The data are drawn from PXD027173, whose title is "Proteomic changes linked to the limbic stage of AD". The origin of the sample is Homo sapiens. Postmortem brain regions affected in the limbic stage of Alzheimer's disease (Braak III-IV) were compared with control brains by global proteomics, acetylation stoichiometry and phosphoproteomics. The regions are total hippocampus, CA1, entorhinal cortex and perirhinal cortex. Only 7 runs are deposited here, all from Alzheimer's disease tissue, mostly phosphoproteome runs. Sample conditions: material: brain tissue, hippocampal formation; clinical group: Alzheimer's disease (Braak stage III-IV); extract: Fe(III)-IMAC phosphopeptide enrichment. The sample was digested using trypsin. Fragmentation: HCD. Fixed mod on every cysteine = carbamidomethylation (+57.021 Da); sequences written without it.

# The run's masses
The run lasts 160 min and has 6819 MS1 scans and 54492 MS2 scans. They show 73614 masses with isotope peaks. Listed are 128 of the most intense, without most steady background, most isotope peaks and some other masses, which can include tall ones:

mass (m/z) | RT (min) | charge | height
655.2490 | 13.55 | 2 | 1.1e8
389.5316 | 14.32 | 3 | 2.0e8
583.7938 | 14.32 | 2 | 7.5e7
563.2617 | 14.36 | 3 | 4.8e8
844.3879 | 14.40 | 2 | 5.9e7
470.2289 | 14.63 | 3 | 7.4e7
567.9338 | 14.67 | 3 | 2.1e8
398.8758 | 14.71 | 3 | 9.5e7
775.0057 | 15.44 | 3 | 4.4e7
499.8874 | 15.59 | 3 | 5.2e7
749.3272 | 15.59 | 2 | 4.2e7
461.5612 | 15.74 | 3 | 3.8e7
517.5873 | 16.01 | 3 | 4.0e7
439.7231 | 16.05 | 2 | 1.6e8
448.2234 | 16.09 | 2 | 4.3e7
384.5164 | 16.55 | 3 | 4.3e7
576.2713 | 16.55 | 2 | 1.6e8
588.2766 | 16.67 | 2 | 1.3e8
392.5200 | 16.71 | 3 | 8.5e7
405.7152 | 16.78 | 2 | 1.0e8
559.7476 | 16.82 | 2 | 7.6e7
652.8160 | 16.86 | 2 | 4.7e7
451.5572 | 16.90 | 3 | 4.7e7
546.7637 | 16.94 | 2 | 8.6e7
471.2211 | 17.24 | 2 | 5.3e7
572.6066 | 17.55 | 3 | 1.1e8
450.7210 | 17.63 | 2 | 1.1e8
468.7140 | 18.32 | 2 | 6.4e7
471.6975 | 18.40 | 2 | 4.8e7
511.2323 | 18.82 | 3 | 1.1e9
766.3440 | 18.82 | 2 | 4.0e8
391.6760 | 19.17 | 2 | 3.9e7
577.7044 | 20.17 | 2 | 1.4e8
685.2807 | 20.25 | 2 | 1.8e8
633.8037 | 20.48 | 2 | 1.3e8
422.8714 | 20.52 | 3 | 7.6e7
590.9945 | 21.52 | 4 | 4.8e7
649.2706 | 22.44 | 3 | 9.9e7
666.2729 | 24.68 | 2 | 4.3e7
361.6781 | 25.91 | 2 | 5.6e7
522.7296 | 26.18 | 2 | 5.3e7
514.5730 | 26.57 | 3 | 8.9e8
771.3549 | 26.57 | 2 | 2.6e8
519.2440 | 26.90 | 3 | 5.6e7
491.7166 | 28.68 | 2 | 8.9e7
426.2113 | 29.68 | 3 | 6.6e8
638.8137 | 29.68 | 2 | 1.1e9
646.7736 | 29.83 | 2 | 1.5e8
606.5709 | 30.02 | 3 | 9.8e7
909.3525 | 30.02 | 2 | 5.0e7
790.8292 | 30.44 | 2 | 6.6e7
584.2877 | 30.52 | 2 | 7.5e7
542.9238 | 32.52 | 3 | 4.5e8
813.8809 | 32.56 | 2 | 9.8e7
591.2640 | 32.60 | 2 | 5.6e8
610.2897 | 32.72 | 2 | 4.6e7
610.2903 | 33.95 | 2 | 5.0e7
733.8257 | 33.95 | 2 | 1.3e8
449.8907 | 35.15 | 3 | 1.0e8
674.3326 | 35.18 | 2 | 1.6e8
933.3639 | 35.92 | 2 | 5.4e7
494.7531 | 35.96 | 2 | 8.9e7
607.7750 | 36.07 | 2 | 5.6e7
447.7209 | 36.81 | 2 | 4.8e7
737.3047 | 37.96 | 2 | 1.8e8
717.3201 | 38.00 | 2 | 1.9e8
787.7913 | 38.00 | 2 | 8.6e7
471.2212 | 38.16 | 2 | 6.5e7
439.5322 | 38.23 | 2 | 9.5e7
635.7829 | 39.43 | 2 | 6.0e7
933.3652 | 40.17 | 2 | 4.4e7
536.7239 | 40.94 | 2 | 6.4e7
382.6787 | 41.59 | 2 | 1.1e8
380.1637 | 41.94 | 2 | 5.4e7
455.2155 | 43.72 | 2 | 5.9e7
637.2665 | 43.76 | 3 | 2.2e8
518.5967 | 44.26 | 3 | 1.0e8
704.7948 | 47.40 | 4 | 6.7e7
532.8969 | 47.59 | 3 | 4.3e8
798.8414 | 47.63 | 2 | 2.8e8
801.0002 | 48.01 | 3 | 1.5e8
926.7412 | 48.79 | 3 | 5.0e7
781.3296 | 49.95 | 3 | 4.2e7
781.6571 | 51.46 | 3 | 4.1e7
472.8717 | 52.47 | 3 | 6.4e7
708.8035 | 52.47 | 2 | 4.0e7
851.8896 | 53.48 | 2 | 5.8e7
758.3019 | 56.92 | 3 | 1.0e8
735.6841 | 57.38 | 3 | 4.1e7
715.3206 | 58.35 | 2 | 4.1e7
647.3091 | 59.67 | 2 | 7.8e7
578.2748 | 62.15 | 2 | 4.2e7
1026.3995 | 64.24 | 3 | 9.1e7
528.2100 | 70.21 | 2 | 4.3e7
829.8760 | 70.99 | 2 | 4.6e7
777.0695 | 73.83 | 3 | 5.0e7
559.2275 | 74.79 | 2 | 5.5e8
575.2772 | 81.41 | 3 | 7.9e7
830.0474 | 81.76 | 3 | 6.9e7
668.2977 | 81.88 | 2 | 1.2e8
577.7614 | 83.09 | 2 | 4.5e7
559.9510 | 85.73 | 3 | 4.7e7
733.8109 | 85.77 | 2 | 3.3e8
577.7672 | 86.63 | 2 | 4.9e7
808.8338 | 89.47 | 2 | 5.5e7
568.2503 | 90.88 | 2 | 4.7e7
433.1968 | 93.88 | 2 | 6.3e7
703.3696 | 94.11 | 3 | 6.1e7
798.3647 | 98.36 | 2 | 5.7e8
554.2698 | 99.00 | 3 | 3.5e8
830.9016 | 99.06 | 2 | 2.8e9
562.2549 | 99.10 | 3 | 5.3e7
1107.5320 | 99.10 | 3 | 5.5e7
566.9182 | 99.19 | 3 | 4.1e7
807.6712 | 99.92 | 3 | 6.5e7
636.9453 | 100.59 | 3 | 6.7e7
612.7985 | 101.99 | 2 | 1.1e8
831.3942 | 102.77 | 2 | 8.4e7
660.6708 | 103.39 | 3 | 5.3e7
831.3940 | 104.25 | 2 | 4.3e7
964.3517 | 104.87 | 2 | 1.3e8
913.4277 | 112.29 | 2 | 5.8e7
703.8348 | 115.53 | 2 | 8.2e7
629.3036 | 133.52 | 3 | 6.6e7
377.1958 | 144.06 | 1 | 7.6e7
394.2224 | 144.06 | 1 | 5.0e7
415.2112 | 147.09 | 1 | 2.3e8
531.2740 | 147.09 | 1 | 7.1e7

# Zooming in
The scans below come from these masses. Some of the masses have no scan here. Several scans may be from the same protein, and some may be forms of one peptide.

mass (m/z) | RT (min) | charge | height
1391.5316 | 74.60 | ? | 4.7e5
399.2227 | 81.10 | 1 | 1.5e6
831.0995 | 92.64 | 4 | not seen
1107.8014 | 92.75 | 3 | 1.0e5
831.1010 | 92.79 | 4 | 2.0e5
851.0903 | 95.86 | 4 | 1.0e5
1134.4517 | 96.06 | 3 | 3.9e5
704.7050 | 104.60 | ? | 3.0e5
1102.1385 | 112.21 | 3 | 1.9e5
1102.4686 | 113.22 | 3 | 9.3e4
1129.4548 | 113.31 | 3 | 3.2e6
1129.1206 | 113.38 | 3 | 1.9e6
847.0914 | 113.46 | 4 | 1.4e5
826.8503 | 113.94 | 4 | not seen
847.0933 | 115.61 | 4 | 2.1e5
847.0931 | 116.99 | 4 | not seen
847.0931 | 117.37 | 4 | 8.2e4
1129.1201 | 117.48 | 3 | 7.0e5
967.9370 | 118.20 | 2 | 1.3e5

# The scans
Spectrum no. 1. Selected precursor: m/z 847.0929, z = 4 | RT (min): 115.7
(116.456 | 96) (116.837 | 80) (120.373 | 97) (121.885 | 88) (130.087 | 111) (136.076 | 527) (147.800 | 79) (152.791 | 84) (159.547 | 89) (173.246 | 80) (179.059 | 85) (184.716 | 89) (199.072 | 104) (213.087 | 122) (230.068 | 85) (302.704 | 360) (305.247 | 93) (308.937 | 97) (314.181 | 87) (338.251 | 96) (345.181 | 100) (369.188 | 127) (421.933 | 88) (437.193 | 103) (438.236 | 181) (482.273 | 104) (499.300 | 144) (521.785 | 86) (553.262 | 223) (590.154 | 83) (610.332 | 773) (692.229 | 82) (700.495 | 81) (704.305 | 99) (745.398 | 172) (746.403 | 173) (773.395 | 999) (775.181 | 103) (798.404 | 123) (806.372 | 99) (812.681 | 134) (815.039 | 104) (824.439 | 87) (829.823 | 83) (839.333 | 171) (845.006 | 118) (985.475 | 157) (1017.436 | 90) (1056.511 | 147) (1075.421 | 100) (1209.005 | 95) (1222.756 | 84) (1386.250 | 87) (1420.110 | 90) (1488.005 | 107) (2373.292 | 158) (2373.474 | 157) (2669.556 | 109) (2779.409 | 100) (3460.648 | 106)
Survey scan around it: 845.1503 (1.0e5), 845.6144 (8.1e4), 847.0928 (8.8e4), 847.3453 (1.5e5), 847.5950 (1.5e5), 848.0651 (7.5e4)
Possible peptides:
1. RPDIQYPDAT[+79.9663]DEDIT[+79.9663]SHMESEELN[+0.9840]GAYK, probability 90%
Assignments:
130.087,y1-NH3
136.076,imm. Y
213.087,internal PD
369.188,b3
438.236,y4
482.273,b4
553.262,y5
610.332,b5
745.398,a6
773.395,b6
806.372,b14-H3PO4²⁺
829.823,y14-H2O²⁺
985.475,b8
1056.511,b9

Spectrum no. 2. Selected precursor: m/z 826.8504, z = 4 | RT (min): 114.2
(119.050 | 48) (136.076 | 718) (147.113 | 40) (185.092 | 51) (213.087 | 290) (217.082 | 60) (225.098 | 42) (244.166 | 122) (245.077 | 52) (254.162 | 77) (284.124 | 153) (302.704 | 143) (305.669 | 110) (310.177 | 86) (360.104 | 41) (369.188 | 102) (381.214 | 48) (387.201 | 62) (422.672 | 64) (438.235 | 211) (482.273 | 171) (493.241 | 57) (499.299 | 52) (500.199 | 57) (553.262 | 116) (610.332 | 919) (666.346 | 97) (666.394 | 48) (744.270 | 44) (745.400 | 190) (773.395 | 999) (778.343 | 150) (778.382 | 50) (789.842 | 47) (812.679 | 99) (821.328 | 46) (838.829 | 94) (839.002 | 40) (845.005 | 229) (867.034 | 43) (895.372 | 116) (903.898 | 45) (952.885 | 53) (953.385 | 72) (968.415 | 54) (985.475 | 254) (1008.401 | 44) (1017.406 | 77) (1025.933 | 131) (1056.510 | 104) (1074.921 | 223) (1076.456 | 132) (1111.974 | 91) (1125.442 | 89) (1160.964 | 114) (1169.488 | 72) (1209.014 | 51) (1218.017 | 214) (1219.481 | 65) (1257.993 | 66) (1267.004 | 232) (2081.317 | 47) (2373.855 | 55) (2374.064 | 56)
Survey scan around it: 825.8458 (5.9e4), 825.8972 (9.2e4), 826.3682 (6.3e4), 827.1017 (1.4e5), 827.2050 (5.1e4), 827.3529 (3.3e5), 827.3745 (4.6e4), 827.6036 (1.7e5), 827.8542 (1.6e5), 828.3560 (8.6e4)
Against scan 1, the neutral mass is about 80.97 Da lighter. The peaks in common include that scan's b3, b4, b5, b6, b8, b9 and y4.
Possible peptides:
1. RPDIQYPDATDEDITSHMES[+79.9663]EELNGAYK, probability 65%
2. RPDIQYPDATDEDITS[+79.9663]HMESEELNGAYK, probability 10%
3. RPDIQYPDATDEDIT[+79.9663]SHMESEELNGAYK, probability 5%
4. RPDIQYPDAT[+79.9663]DEDITSHMESEELNGAYK, probability 5%
Assignments for the first candidate:
136.076,imm. Y
147.113,y1
185.092,internal PD-CO
213.087,internal PD
217.082,internal TD
225.098,internal SH
245.077,internal DE
254.162,b2
284.124,internal PDA
305.669,b5²⁺
310.177,y2
360.104,internal DED
369.188,b3
381.214,y3
387.201,b6²⁺
438.235,y4
482.273,b4
493.241,b8²⁺
500.199,internal PDATD
610.332,b5
745.400,a6
773.395,b6
985.475,b8
1008.401,y17-NH3²⁺
1056.510,b9
1219.481,y10
1257.993,y22-NH3²⁺

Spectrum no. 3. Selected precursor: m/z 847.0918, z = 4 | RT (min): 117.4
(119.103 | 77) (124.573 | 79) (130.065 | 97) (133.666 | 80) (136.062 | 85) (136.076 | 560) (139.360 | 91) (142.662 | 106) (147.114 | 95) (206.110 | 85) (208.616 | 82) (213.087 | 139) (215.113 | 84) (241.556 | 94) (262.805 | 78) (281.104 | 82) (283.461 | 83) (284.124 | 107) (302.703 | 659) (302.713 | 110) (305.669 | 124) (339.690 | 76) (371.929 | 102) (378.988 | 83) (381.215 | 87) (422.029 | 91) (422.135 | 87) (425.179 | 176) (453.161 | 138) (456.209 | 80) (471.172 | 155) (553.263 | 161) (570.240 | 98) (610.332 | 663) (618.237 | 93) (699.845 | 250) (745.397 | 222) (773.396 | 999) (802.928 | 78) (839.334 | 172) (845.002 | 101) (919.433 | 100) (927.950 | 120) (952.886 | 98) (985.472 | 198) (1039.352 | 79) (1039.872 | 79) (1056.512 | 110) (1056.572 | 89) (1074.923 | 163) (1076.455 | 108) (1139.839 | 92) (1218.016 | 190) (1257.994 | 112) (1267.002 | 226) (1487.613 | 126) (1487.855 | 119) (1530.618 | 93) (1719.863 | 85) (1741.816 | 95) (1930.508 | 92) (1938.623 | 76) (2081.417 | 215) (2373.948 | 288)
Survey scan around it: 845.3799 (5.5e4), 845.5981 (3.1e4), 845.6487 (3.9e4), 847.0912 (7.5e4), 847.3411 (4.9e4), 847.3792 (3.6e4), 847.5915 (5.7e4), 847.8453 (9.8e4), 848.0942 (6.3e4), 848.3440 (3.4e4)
The same precursor as scan 1, but 2 min later. A modification may sit on another residue here, which would move the fragments between the two sites. The peaks in common include scan 1's b5, b6, b8, b9 and y5.
Possible peptides:
1. RPDIQYPDAT[+79.9663]DEDITSHMES[+79.9663]EELN[+0.9840]GAYK, probability 65%
Assignments:
136.076,imm. Y
147.114,y1
284.124,internal PDA
305.669,b5²⁺
381.215,y3
553.263,y5
610.332,b5
745.397,a6
773.396,b6
952.886,y16²⁺
985.472,b8
1056.512,b9
1074.923,y18²⁺
1257.994,y22-H3PO4²⁺

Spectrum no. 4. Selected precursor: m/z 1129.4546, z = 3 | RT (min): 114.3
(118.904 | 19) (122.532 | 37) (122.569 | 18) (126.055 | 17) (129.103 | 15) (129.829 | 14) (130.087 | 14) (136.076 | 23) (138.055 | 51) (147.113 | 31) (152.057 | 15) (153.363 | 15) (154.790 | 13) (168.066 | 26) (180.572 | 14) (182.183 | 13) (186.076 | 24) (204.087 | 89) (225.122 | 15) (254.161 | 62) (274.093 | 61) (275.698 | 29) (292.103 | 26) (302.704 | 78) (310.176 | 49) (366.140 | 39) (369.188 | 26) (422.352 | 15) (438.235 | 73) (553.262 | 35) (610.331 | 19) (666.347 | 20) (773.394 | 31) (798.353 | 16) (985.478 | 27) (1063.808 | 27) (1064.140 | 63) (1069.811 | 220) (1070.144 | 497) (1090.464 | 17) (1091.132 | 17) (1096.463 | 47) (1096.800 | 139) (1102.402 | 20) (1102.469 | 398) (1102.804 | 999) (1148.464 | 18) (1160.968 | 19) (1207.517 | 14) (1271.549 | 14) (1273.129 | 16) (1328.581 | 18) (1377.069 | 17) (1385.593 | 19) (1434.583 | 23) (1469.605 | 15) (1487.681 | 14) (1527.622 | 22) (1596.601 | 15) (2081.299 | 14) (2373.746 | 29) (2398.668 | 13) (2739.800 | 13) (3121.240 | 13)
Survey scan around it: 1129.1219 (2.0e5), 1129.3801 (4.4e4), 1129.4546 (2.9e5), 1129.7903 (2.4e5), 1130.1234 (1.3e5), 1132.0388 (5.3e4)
Possible peptides:
1. RPDIQYPDAT[+79.9663]DEDITSHMES[+79.9663]EELN[+0.9840]GAYK selected as M+1, probability 90%
Assignments:
129.103,y1-H2O
130.087,y1-NH3
136.076,imm. Y
147.113,y1
254.161,b2
310.176,y2
369.188,b3
438.235,y4
553.262,y5
610.331,b5
666.347,y6
773.394,b6
985.478,b8
1096.463,precursor-H3PO4³⁺
1096.800,precursor-H3PO4³⁺ isotope

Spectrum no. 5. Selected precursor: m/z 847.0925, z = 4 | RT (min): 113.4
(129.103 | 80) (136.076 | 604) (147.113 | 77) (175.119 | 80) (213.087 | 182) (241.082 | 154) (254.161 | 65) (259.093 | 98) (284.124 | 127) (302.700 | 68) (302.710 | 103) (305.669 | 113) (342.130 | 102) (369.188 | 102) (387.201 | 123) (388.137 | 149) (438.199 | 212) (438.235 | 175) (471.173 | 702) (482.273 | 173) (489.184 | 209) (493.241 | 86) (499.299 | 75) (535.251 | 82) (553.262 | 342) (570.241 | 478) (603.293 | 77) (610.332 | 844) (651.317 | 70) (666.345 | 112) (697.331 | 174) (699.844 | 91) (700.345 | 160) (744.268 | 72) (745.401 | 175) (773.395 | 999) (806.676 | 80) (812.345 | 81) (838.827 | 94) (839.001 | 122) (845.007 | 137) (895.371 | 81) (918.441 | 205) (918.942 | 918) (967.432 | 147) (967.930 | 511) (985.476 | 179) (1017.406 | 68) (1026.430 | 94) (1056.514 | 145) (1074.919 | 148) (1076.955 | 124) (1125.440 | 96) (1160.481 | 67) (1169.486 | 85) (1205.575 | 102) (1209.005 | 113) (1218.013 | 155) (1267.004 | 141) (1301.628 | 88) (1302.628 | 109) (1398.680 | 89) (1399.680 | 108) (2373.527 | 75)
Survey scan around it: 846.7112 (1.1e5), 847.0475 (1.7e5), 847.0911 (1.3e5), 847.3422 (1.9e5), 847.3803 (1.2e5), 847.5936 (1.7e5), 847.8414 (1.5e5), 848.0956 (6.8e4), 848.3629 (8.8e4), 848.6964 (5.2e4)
Same precursor as scan 1, but 2 min earlier. A modification may sit on another residue here, which would move the fragments between the two sites. The peaks in common include scan 1's b3, b4, b5, b6, b8, b9, y4 and y5.
Possible peptides:
1. RPDIQYPDATDEDIT[+79.9663]S[+79.9663]HMESEELN[+0.9840]GAYK, probability 90%
Assignments:
129.103,y1-H2O
136.076,imm. Y
147.113,y1
254.161,b2
284.124,internal PDA
305.669,b5²⁺
369.188,b3
387.201,b6²⁺
438.235,y4
482.273,b4
493.241,b8²⁺
553.262,y5
610.332,b5
666.345,y6
745.401,a6
773.395,b6
985.476,b8
1056.514,b9

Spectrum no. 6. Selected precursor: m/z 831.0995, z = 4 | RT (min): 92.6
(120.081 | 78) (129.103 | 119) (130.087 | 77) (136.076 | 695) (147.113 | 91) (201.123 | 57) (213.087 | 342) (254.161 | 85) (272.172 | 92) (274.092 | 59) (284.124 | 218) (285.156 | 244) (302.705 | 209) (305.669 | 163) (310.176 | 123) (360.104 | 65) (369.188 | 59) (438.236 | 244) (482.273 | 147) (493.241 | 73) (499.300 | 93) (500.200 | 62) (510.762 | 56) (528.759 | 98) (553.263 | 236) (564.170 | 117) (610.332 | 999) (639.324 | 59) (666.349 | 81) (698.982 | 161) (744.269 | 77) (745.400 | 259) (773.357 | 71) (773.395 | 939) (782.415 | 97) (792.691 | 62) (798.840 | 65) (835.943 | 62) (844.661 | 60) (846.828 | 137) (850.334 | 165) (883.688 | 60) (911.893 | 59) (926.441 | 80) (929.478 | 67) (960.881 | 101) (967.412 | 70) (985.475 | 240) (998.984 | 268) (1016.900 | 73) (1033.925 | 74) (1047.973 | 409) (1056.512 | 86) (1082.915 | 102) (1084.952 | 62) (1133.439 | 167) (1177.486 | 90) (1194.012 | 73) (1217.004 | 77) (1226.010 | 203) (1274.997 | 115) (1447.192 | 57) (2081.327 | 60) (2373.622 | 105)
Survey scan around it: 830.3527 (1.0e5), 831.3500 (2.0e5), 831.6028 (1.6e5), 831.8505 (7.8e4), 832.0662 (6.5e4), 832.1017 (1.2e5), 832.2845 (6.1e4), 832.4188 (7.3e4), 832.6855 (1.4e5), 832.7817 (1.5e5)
Against scan 5, the neutral mass is about 63.97 Da lighter. Recurring here: scan 5's b6, b8, b8²⁺, b9, y1, y4, y5 and y6.
Possible peptides:
1. RPDIQYPDATDEDIT[+79.9663]SHM[+15.9949]ESEELN[+0.9840]GAYK, probability 90%
Assignments:
129.103,y1-H2O
130.087,y1-NH3
136.076,imm. Y
147.113,y1
213.087,internal PD
254.161,b2
284.124,internal PDA
305.669,b5²⁺
310.176,y2
360.104,internal DED
369.188,b3
438.236,y4
482.273,b4
493.241,b8²⁺
500.200,internal PDATD
528.759,b9²⁺
553.263,y5
610.332,b5
666.349,y6
745.400,a6
773.395,b6
846.828,y14²⁺
850.334,y22³⁺
911.893,y16-H3PO4²⁺
960.881,y16²⁺
985.475,b8
1016.900,y17-NH3²⁺
1033.925,y18-H3PO4²⁺
1056.512,b9
1082.915,y18²⁺
1133.439,y19²⁺
1177.486,y21-H3PO4²⁺
1226.010,y22-H3PO4²⁺
1274.997,y22²⁺

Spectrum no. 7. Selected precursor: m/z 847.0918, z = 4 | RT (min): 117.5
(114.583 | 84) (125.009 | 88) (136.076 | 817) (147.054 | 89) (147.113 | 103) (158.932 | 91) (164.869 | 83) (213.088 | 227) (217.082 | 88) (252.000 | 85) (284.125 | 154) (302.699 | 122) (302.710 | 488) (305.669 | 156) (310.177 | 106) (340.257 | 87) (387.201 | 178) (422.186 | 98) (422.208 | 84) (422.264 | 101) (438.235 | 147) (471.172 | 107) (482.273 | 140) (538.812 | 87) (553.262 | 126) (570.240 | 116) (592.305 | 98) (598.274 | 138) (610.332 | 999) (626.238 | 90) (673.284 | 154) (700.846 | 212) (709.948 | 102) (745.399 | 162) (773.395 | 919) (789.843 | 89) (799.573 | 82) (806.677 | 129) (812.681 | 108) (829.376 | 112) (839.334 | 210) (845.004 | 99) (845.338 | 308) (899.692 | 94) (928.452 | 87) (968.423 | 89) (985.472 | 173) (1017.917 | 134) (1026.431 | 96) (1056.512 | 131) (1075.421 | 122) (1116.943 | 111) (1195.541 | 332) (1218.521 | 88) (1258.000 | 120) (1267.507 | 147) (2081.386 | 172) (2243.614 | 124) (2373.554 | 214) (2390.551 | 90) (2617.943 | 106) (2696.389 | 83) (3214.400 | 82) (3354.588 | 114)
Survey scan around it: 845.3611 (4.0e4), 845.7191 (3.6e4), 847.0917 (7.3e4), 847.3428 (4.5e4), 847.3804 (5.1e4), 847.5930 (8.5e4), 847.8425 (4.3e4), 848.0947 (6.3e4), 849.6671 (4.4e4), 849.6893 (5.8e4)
Same precursor as scan 5, but 4 min later. A modification may sit on another residue here, which would move the fragments between the two sites. Recurring here: that scan's b5²⁺, b6, b6²⁺, b8, b9, y1, y4 and y5.
Possible peptides:
1. RPDIQYPDAT[+79.9663]DEDITSHMES[+79.9663]EELN[+0.9840]GAYK, probability 90%
Assignments:
136.076,imm. Y
147.113,y1
213.088,internal PD
284.125,internal PDA
305.669,b5²⁺
310.177,y2
387.201,b6²⁺
438.235,y4
482.273,b4
553.262,y5
610.332,b5
745.399,a6
773.395,b6
789.843,y14-H3PO4²⁺
968.423,y17-H3PO4²⁺
985.472,b8
1056.512,b9
1258.000,y22-H3PO4²⁺

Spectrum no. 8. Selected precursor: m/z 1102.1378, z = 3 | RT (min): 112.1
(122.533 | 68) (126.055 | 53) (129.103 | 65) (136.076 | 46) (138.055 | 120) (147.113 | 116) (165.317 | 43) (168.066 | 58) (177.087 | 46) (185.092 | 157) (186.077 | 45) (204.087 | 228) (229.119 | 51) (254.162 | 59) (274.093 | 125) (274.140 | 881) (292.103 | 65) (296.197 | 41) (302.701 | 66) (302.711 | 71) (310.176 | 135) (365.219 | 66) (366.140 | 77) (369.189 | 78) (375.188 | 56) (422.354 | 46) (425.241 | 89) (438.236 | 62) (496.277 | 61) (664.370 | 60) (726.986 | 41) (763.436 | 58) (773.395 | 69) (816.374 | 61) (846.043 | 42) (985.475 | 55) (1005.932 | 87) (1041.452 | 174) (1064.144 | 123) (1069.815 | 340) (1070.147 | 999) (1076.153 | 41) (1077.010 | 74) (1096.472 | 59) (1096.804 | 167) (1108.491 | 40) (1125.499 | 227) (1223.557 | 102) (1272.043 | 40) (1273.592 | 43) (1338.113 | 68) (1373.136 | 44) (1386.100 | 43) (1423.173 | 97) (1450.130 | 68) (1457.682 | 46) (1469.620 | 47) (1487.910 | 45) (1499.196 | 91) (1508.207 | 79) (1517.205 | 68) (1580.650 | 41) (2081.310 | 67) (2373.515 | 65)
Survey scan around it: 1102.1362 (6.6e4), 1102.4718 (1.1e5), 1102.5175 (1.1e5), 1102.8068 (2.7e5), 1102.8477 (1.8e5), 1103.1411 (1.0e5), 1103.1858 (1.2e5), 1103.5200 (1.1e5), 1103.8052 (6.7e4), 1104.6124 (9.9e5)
Possible peptides:
1. RPDIQYPDATDEDITSHMES[+79.9663]EELNGAYK, probability 35%
2. RPDIQYPDAT[+79.9663]DEDITSHMESEELNGAYK, probability 25%
3. RPDIQYPDATDEDITS[+79.9663]HMESEELNGAYK, probability 25%
4. RPDIQYPDATDEDIT[+79.9663]SHMESEELNGAYK, probability 10%
Assignments for the first candidate:
129.103,y1-H2O
136.076,imm. Y
147.113,y1
254.162,b2
310.176,y2
369.189,b3
438.236,y4
773.395,b6
985.475,b8
1096.472,precursor-NH3³⁺
1096.804,precursor-NH3³⁺ isotope

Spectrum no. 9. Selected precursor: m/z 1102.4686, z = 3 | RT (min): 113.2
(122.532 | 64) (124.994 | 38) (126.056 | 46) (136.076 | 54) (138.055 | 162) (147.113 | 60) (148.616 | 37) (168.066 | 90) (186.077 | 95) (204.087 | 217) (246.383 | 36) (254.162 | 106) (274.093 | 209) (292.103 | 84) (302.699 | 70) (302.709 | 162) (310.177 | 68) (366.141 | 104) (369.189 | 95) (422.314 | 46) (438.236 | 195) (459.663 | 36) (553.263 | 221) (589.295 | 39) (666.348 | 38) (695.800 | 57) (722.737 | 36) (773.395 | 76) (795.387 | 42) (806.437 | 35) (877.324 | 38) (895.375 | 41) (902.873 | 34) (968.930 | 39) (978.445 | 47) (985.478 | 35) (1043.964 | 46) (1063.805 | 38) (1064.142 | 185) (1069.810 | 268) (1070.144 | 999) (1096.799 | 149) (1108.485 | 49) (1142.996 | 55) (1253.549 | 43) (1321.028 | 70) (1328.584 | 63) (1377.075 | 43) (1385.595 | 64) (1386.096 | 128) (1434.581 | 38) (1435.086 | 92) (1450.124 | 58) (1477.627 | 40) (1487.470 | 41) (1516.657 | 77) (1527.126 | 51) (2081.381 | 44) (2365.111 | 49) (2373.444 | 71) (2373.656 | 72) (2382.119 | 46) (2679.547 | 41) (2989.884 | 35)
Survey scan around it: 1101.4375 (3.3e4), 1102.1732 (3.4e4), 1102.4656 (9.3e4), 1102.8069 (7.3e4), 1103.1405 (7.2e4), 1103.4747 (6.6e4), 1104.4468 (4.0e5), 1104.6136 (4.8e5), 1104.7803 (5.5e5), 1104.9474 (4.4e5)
Relative to scan 7, this peptide measures about 79.95 Da lighter. Recurring here: that scan's b6, b8, y1, y2, y4 and y5.
Possible peptides:
1. RPDIQYPDATDEDIT[+79.9663]SHMESEELN[+0.9840]GAYK, probability 90%
Assignments:
136.076,imm. Y
147.113,y1
254.162,b2
310.177,y2
369.189,b3
438.236,y4
553.263,y5
666.348,y6
695.800,y12-H2O²⁺
773.395,b6
795.387,y7
895.375,y15²⁺
968.930,b17-H3PO4²⁺
985.478,b8
1069.810,precursor-H3PO4³⁺
1096.799,precursor-NH3³⁺
1253.549,y11-H2O
1377.075,b23²⁺
1385.595,b24-H3PO4²⁺
1386.096,b24-H3PO4²⁺ isotope
1434.581,b24²⁺
1435.086,b24²⁺ isotope
1477.627,y13-H2O
1516.657,b13

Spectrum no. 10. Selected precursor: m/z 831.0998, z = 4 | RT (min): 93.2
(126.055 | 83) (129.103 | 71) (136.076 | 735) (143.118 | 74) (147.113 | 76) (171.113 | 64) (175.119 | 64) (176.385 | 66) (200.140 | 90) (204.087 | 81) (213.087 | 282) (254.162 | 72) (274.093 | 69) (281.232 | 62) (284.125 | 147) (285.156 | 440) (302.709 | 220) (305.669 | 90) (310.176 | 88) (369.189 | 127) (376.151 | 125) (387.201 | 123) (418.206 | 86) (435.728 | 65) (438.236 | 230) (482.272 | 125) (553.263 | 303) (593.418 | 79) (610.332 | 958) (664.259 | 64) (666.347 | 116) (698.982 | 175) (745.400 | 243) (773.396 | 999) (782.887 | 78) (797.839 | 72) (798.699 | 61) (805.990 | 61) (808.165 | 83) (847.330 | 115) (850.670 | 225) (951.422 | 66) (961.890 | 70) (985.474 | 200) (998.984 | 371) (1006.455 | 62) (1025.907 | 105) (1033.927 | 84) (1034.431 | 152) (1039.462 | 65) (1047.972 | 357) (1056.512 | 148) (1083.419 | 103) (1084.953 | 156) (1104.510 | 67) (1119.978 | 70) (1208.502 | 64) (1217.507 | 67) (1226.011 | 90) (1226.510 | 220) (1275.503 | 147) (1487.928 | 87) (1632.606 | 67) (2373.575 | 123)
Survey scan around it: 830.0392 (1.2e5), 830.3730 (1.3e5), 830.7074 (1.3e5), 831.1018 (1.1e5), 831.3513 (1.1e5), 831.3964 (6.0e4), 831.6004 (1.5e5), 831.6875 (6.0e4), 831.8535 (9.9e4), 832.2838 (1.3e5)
The same precursor as scan 6. A modification may sit on another residue here, which would move the fragments between the two sites. The peaks in common include scan 6's b6, b8, b9, y1, y2, y4, y5 and y6.
Possible peptides:
1. RPDIQYPDAT[+79.9663]DEDITSHM[+15.9949]ESEELN[+0.9840]GAYK, probability 90%
Assignments:
129.103,y1-H2O
136.076,imm. Y
147.113,y1
213.087,internal PD
254.162,b2
284.125,internal PDA
305.669,b5²⁺
310.176,y2
369.189,b3
376.151,internal YPD
387.201,b6²⁺
435.728,b7²⁺
438.236,y4
482.272,b4
553.263,y5
610.332,b5
666.347,y6
745.400,a6
773.396,b6
797.839,y14-H2O²⁺
985.474,b8
1033.927,y18-H2O²⁺
1034.431,y18-NH3²⁺
1056.512,b9
1119.978,y20-H3PO4²⁺
1226.011,y22-H3PO4²⁺
1226.510,y22-H3PO4²⁺ isotope

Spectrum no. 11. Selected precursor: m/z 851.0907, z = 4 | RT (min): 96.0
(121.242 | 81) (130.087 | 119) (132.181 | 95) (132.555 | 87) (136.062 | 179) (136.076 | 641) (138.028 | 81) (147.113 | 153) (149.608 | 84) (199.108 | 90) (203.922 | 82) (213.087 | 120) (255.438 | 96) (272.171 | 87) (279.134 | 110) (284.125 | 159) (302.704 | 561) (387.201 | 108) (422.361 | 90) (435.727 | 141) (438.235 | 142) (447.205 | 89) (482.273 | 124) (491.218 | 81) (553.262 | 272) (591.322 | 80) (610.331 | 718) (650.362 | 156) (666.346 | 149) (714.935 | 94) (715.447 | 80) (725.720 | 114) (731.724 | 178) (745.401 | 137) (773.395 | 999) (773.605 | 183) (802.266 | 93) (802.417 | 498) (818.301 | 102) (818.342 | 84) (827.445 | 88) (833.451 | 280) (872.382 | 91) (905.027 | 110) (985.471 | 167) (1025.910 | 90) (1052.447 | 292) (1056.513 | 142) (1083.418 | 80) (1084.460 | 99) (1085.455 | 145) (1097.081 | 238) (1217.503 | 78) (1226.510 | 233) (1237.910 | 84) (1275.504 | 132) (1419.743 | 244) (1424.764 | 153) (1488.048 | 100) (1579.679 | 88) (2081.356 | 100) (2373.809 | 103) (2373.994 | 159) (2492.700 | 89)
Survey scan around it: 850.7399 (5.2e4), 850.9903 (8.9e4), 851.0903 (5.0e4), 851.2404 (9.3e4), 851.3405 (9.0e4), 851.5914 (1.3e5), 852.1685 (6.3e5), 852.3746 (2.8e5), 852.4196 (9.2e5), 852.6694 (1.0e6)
Relative to scan 10, this peptide measures about 79.96 Da heavier. Recurring here: that scan's b6²⁺, b7²⁺, b8, b9, y1, y4, y5 and y6.
Possible peptides:
1. RPDIQYPDAT[+79.9663]DEDIT[+79.9663]SHM[+15.9949]ESEELN[+0.9840]GAYK, probability 90%
Assignments:
130.087,y1-NH3
136.076,imm. Y
147.113,y1
284.125,internal PDA
387.201,b6²⁺
435.727,b7²⁺
438.235,y4
482.273,b4
553.262,y5
610.331,b5
666.346,y6
745.401,a6
773.395,b6
985.471,b8
1056.513,b9

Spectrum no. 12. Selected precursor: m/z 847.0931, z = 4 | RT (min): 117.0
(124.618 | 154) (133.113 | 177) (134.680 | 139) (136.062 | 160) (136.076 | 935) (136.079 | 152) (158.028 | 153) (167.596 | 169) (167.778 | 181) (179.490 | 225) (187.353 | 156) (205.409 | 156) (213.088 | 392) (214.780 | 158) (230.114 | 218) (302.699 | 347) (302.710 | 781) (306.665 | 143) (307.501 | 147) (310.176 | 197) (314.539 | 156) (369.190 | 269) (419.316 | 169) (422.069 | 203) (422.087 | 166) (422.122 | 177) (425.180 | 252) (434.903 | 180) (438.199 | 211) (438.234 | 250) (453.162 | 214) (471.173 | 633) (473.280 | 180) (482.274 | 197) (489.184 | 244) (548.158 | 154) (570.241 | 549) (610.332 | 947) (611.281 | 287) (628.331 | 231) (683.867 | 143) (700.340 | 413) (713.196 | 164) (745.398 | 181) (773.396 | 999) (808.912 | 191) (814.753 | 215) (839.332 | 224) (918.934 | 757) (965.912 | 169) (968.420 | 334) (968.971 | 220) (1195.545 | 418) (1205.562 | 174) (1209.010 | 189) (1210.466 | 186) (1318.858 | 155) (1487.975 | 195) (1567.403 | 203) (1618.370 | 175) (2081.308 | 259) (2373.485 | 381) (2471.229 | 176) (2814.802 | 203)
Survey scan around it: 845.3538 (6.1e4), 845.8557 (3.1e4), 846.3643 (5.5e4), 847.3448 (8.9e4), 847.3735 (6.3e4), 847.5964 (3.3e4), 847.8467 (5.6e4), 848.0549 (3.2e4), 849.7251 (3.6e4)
The same precursor as scan 1. The peaks in common include that scan's b3, b4, b5, b6 and y4.
Possible peptides:
1. RPDIQYPDAT[+79.9663]DEDIT[+79.9663]SHMESEELN[+0.9840]GAYK, probability 60%
Assignments:
136.076,imm. Y
310.176,y2
369.190,b3
438.234,y4
482.274,b4
610.332,b5
745.398,a6
773.396,b6
968.420,y17-H3PO4²⁺

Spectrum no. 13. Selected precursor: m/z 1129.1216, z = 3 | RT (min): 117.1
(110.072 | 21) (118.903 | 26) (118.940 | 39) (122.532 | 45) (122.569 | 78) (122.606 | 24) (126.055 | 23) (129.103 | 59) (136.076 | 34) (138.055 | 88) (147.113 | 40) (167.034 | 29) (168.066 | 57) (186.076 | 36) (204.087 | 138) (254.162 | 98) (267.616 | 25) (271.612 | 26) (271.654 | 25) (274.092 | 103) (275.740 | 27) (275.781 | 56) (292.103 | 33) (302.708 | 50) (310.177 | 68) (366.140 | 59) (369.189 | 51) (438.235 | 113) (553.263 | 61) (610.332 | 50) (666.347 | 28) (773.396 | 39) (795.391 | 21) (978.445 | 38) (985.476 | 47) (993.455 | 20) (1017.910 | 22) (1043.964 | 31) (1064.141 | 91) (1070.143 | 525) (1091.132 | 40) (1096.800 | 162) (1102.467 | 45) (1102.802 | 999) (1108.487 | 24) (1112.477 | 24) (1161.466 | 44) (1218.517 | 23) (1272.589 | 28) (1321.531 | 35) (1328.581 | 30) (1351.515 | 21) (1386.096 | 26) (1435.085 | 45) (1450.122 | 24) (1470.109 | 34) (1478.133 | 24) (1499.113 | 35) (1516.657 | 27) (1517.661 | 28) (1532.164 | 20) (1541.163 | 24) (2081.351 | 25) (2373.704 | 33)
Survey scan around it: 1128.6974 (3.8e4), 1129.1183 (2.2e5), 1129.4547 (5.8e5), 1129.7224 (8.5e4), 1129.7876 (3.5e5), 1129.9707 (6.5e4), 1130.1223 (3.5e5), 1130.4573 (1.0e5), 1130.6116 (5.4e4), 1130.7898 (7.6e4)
Same neutral mass as scan 1, at another charge. A modification may sit on another residue here, which would move the fragments between the two sites. Shared peaks include scan 1's b3, b5, b6, b8, y4 and y5.
Possible peptides:
1. RPDIQYPDATDEDIT[+79.9663]SHMES[+79.9663]EELN[+0.9840]GAYK, probability 90%
Assignments:
110.072,imm. H
129.103,y1-H2O
136.076,imm. Y
147.113,y1
254.162,b2
310.177,y2
369.189,b3
438.235,y4
553.263,y5
610.332,b5
666.347,y6
773.396,b6
795.391,y7
985.476,b8
993.455,y9-H3PO4
1272.589,b11
1351.515,y11
1516.657,b13
1517.661,b13 isotope

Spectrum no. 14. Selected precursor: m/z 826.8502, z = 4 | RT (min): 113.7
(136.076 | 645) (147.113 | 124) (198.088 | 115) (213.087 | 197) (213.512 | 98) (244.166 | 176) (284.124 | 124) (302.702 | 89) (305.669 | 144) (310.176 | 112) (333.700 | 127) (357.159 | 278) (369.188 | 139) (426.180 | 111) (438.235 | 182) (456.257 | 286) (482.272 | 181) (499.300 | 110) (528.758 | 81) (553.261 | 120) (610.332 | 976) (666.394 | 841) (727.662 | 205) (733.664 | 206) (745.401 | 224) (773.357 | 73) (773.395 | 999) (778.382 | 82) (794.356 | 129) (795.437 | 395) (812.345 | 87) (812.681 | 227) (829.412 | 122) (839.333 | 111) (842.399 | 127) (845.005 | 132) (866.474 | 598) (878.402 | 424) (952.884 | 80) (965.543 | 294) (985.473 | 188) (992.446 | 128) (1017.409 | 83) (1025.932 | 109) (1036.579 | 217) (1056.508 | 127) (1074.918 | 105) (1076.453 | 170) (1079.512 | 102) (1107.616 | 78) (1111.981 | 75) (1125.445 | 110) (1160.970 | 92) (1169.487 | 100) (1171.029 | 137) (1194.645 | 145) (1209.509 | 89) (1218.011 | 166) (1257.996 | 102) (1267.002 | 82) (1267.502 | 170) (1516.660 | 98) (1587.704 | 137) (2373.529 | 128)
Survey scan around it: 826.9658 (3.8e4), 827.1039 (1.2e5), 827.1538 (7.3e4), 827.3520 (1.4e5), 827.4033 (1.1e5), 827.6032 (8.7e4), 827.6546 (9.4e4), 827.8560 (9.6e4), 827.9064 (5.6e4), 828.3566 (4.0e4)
Possible peptides:
1. RPDIQYPDATDEDITSHMES[+79.9663]EELNGAYK, probability 45%
2. RPDIQYPDATDEDITS[+79.9663]HMESEELNGAYK, probability 30%
3. RPDIQYPDATDEDIT[+79.9663]SHMESEELNGAYK, probability 15%
Assignments for the first candidate:
136.076,imm. Y
147.113,y1
284.124,internal PDA
305.669,b5²⁺
310.176,y2
369.188,b3
438.235,y4
482.272,b4
528.758,b9²⁺
610.332,b5
745.401,a6
773.395,b6
985.473,b8
1056.508,b9
1257.996,y22-NH3²⁺
1516.660,b13

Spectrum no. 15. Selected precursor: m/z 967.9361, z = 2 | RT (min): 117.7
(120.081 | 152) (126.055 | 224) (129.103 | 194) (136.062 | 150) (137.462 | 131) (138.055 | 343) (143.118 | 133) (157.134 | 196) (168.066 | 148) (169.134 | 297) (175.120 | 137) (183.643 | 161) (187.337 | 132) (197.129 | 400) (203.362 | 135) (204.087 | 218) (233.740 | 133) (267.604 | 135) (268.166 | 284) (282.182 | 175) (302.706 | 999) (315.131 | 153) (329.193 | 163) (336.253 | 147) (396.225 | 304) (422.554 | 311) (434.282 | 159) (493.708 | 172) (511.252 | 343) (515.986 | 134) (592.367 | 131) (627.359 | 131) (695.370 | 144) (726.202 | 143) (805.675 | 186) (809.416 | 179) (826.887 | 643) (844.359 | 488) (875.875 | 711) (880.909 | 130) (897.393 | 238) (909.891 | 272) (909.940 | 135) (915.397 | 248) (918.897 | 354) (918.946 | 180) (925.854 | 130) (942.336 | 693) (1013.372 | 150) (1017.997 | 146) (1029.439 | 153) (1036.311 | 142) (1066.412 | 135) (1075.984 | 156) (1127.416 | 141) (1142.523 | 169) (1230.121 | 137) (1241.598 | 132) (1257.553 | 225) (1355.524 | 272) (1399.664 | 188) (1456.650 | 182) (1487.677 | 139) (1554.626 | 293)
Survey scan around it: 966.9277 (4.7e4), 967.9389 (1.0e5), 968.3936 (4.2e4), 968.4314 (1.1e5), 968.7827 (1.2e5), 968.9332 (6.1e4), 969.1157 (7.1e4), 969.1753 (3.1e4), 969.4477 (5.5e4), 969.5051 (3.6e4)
Possible peptides:
1. AIPVAQDLNAPSDWDS[+79.9663]R, probability 65%
2. AIPVAQDLNAPS[+79.9663]DWDSR, probability 30%
Assignments for the first candidate:
157.134,a2
175.120,y1
268.166,internal PVA
282.182,b3
315.131,internal AQD
396.225,internal PVAQ
511.252,internal PVAQD
695.370,b7
826.887,y15-H3PO4²⁺
844.359,y7-H3PO4
875.875,y15²⁺
915.397,y8-H3PO4
918.946,precursor-H3PO4²⁺
942.336,y7
1013.372,y8
1029.439,y9-H3PO4
1127.416,y9
1142.523,y10-H3PO4
1257.553,y11-H3PO4
1355.524,y11
1456.650,y13-H3PO4
1554.626,y13

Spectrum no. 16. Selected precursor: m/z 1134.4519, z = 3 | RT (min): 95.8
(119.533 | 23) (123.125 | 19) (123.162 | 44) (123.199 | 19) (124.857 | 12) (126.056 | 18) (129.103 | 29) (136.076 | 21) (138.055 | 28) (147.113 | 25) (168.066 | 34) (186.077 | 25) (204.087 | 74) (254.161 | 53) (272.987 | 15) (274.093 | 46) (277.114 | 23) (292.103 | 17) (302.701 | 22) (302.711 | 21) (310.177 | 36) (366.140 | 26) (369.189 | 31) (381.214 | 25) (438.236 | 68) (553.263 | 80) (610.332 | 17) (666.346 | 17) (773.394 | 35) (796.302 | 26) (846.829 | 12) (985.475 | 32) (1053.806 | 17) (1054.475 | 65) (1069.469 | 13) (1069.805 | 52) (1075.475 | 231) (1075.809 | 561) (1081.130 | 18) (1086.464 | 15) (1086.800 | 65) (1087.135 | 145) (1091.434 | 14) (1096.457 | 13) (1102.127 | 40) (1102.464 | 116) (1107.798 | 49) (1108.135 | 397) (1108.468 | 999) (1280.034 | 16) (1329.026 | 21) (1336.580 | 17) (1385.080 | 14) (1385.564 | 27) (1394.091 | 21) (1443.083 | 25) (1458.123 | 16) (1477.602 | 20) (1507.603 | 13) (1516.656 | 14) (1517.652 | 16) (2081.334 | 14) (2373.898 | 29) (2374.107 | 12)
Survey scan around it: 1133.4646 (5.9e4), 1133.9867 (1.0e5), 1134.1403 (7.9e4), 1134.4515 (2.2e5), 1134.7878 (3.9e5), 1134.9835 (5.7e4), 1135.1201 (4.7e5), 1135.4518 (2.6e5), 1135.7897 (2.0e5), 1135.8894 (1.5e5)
Same neutral mass as scan 11, at another charge and at about the same time. A modification may sit on another residue here, which would move the fragments between the two sites. Recurring here: scan 11's b5, b6, b8, y1, y4, y5 and y6.
Possible peptides:
1. RPDIQYPDATDEDIT[+79.9663]SHM[+15.9949]ES[+79.9663]EELN[+0.9840]GAYK, probability 90%
Assignments:
129.103,y1-H2O
136.076,imm. Y
147.113,y1
254.161,b2
310.177,y2
369.189,b3
381.214,y3
438.236,y4
553.263,y5
610.332,b5
666.346,y6
773.394,b6
796.302,y13²⁺
985.475,b8
1091.434,y9
1516.656,b13
1517.652,b13 isotope

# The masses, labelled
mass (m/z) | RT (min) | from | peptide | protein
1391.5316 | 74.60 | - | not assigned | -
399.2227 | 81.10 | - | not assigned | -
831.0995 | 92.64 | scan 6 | RPDIQYPDATDEDIT[+79.9663]SHM[+15.9949]ESEELN[+0.9840]GAYK | SPP1
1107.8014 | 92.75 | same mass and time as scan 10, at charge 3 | RPDIQYPDAT[+79.9663]DEDITSHM[+15.9949]ESEELN[+0.9840]GAYK | SPP1
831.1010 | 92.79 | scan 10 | RPDIQYPDAT[+79.9663]DEDITSHM[+15.9949]ESEELN[+0.9840]GAYK | SPP1
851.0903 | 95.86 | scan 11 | RPDIQYPDAT[+79.9663]DEDIT[+79.9663]SHM[+15.9949]ESEELN[+0.9840]GAYK | SPP1
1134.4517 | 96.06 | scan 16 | RPDIQYPDATDEDIT[+79.9663]SHM[+15.9949]ES[+79.9663]EELN[+0.9840]GAYK | SPP1
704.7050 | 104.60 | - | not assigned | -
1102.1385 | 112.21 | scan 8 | RPDIQYPDATDEDITSHMES[+79.9663]EELNGAYK (site uncertain) | SPP1
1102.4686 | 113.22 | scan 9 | RPDIQYPDATDEDIT[+79.9663]SHMESEELN[+0.9840]GAYK | SPP1
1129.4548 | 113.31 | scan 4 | RPDIQYPDAT[+79.9663]DEDITSHMES[+79.9663]EELN[+0.9840]GAYK selected as M+1 | SPP1
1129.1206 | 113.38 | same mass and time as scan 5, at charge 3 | RPDIQYPDATDEDIT[+79.9663]S[+79.9663]HMESEELN[+0.9840]GAYK | SPP1
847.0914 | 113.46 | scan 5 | RPDIQYPDATDEDIT[+79.9663]S[+79.9663]HMESEELN[+0.9840]GAYK | SPP1
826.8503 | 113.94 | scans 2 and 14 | RPDIQYPDATDEDITSHMES[+79.9663]EELNGAYK (site uncertain) | SPP1
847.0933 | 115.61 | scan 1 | RPDIQYPDAT[+79.9663]DEDIT[+79.9663]SHMESEELN[+0.9840]GAYK | SPP1
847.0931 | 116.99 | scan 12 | RPDIQYPDAT[+79.9663]DEDIT[+79.9663]SHMESEELN[+0.9840]GAYK (uncertain) | SPP1, if the peptide is right
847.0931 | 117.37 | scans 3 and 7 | RPDIQYPDAT[+79.9663]DEDITSHMES[+79.9663]EELN[+0.9840]GAYK | SPP1
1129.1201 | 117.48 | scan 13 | RPDIQYPDATDEDIT[+79.9663]SHMES[+79.9663]EELN[+0.9840]GAYK | SPP1
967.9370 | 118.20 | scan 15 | AIPVAQDLNAPSDWDS[+79.9663]R (site uncertain) | SPP1

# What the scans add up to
- Scans 1, 2, 4, 5, 6, 7, 8, 9, 10, 11, 13, 14, 15 and 16: 2 peptides of Osteopontin (SPP1, P10451). These scans cover residues 176-220 of its 314 residues. Scans 3 and 12 may belong here too.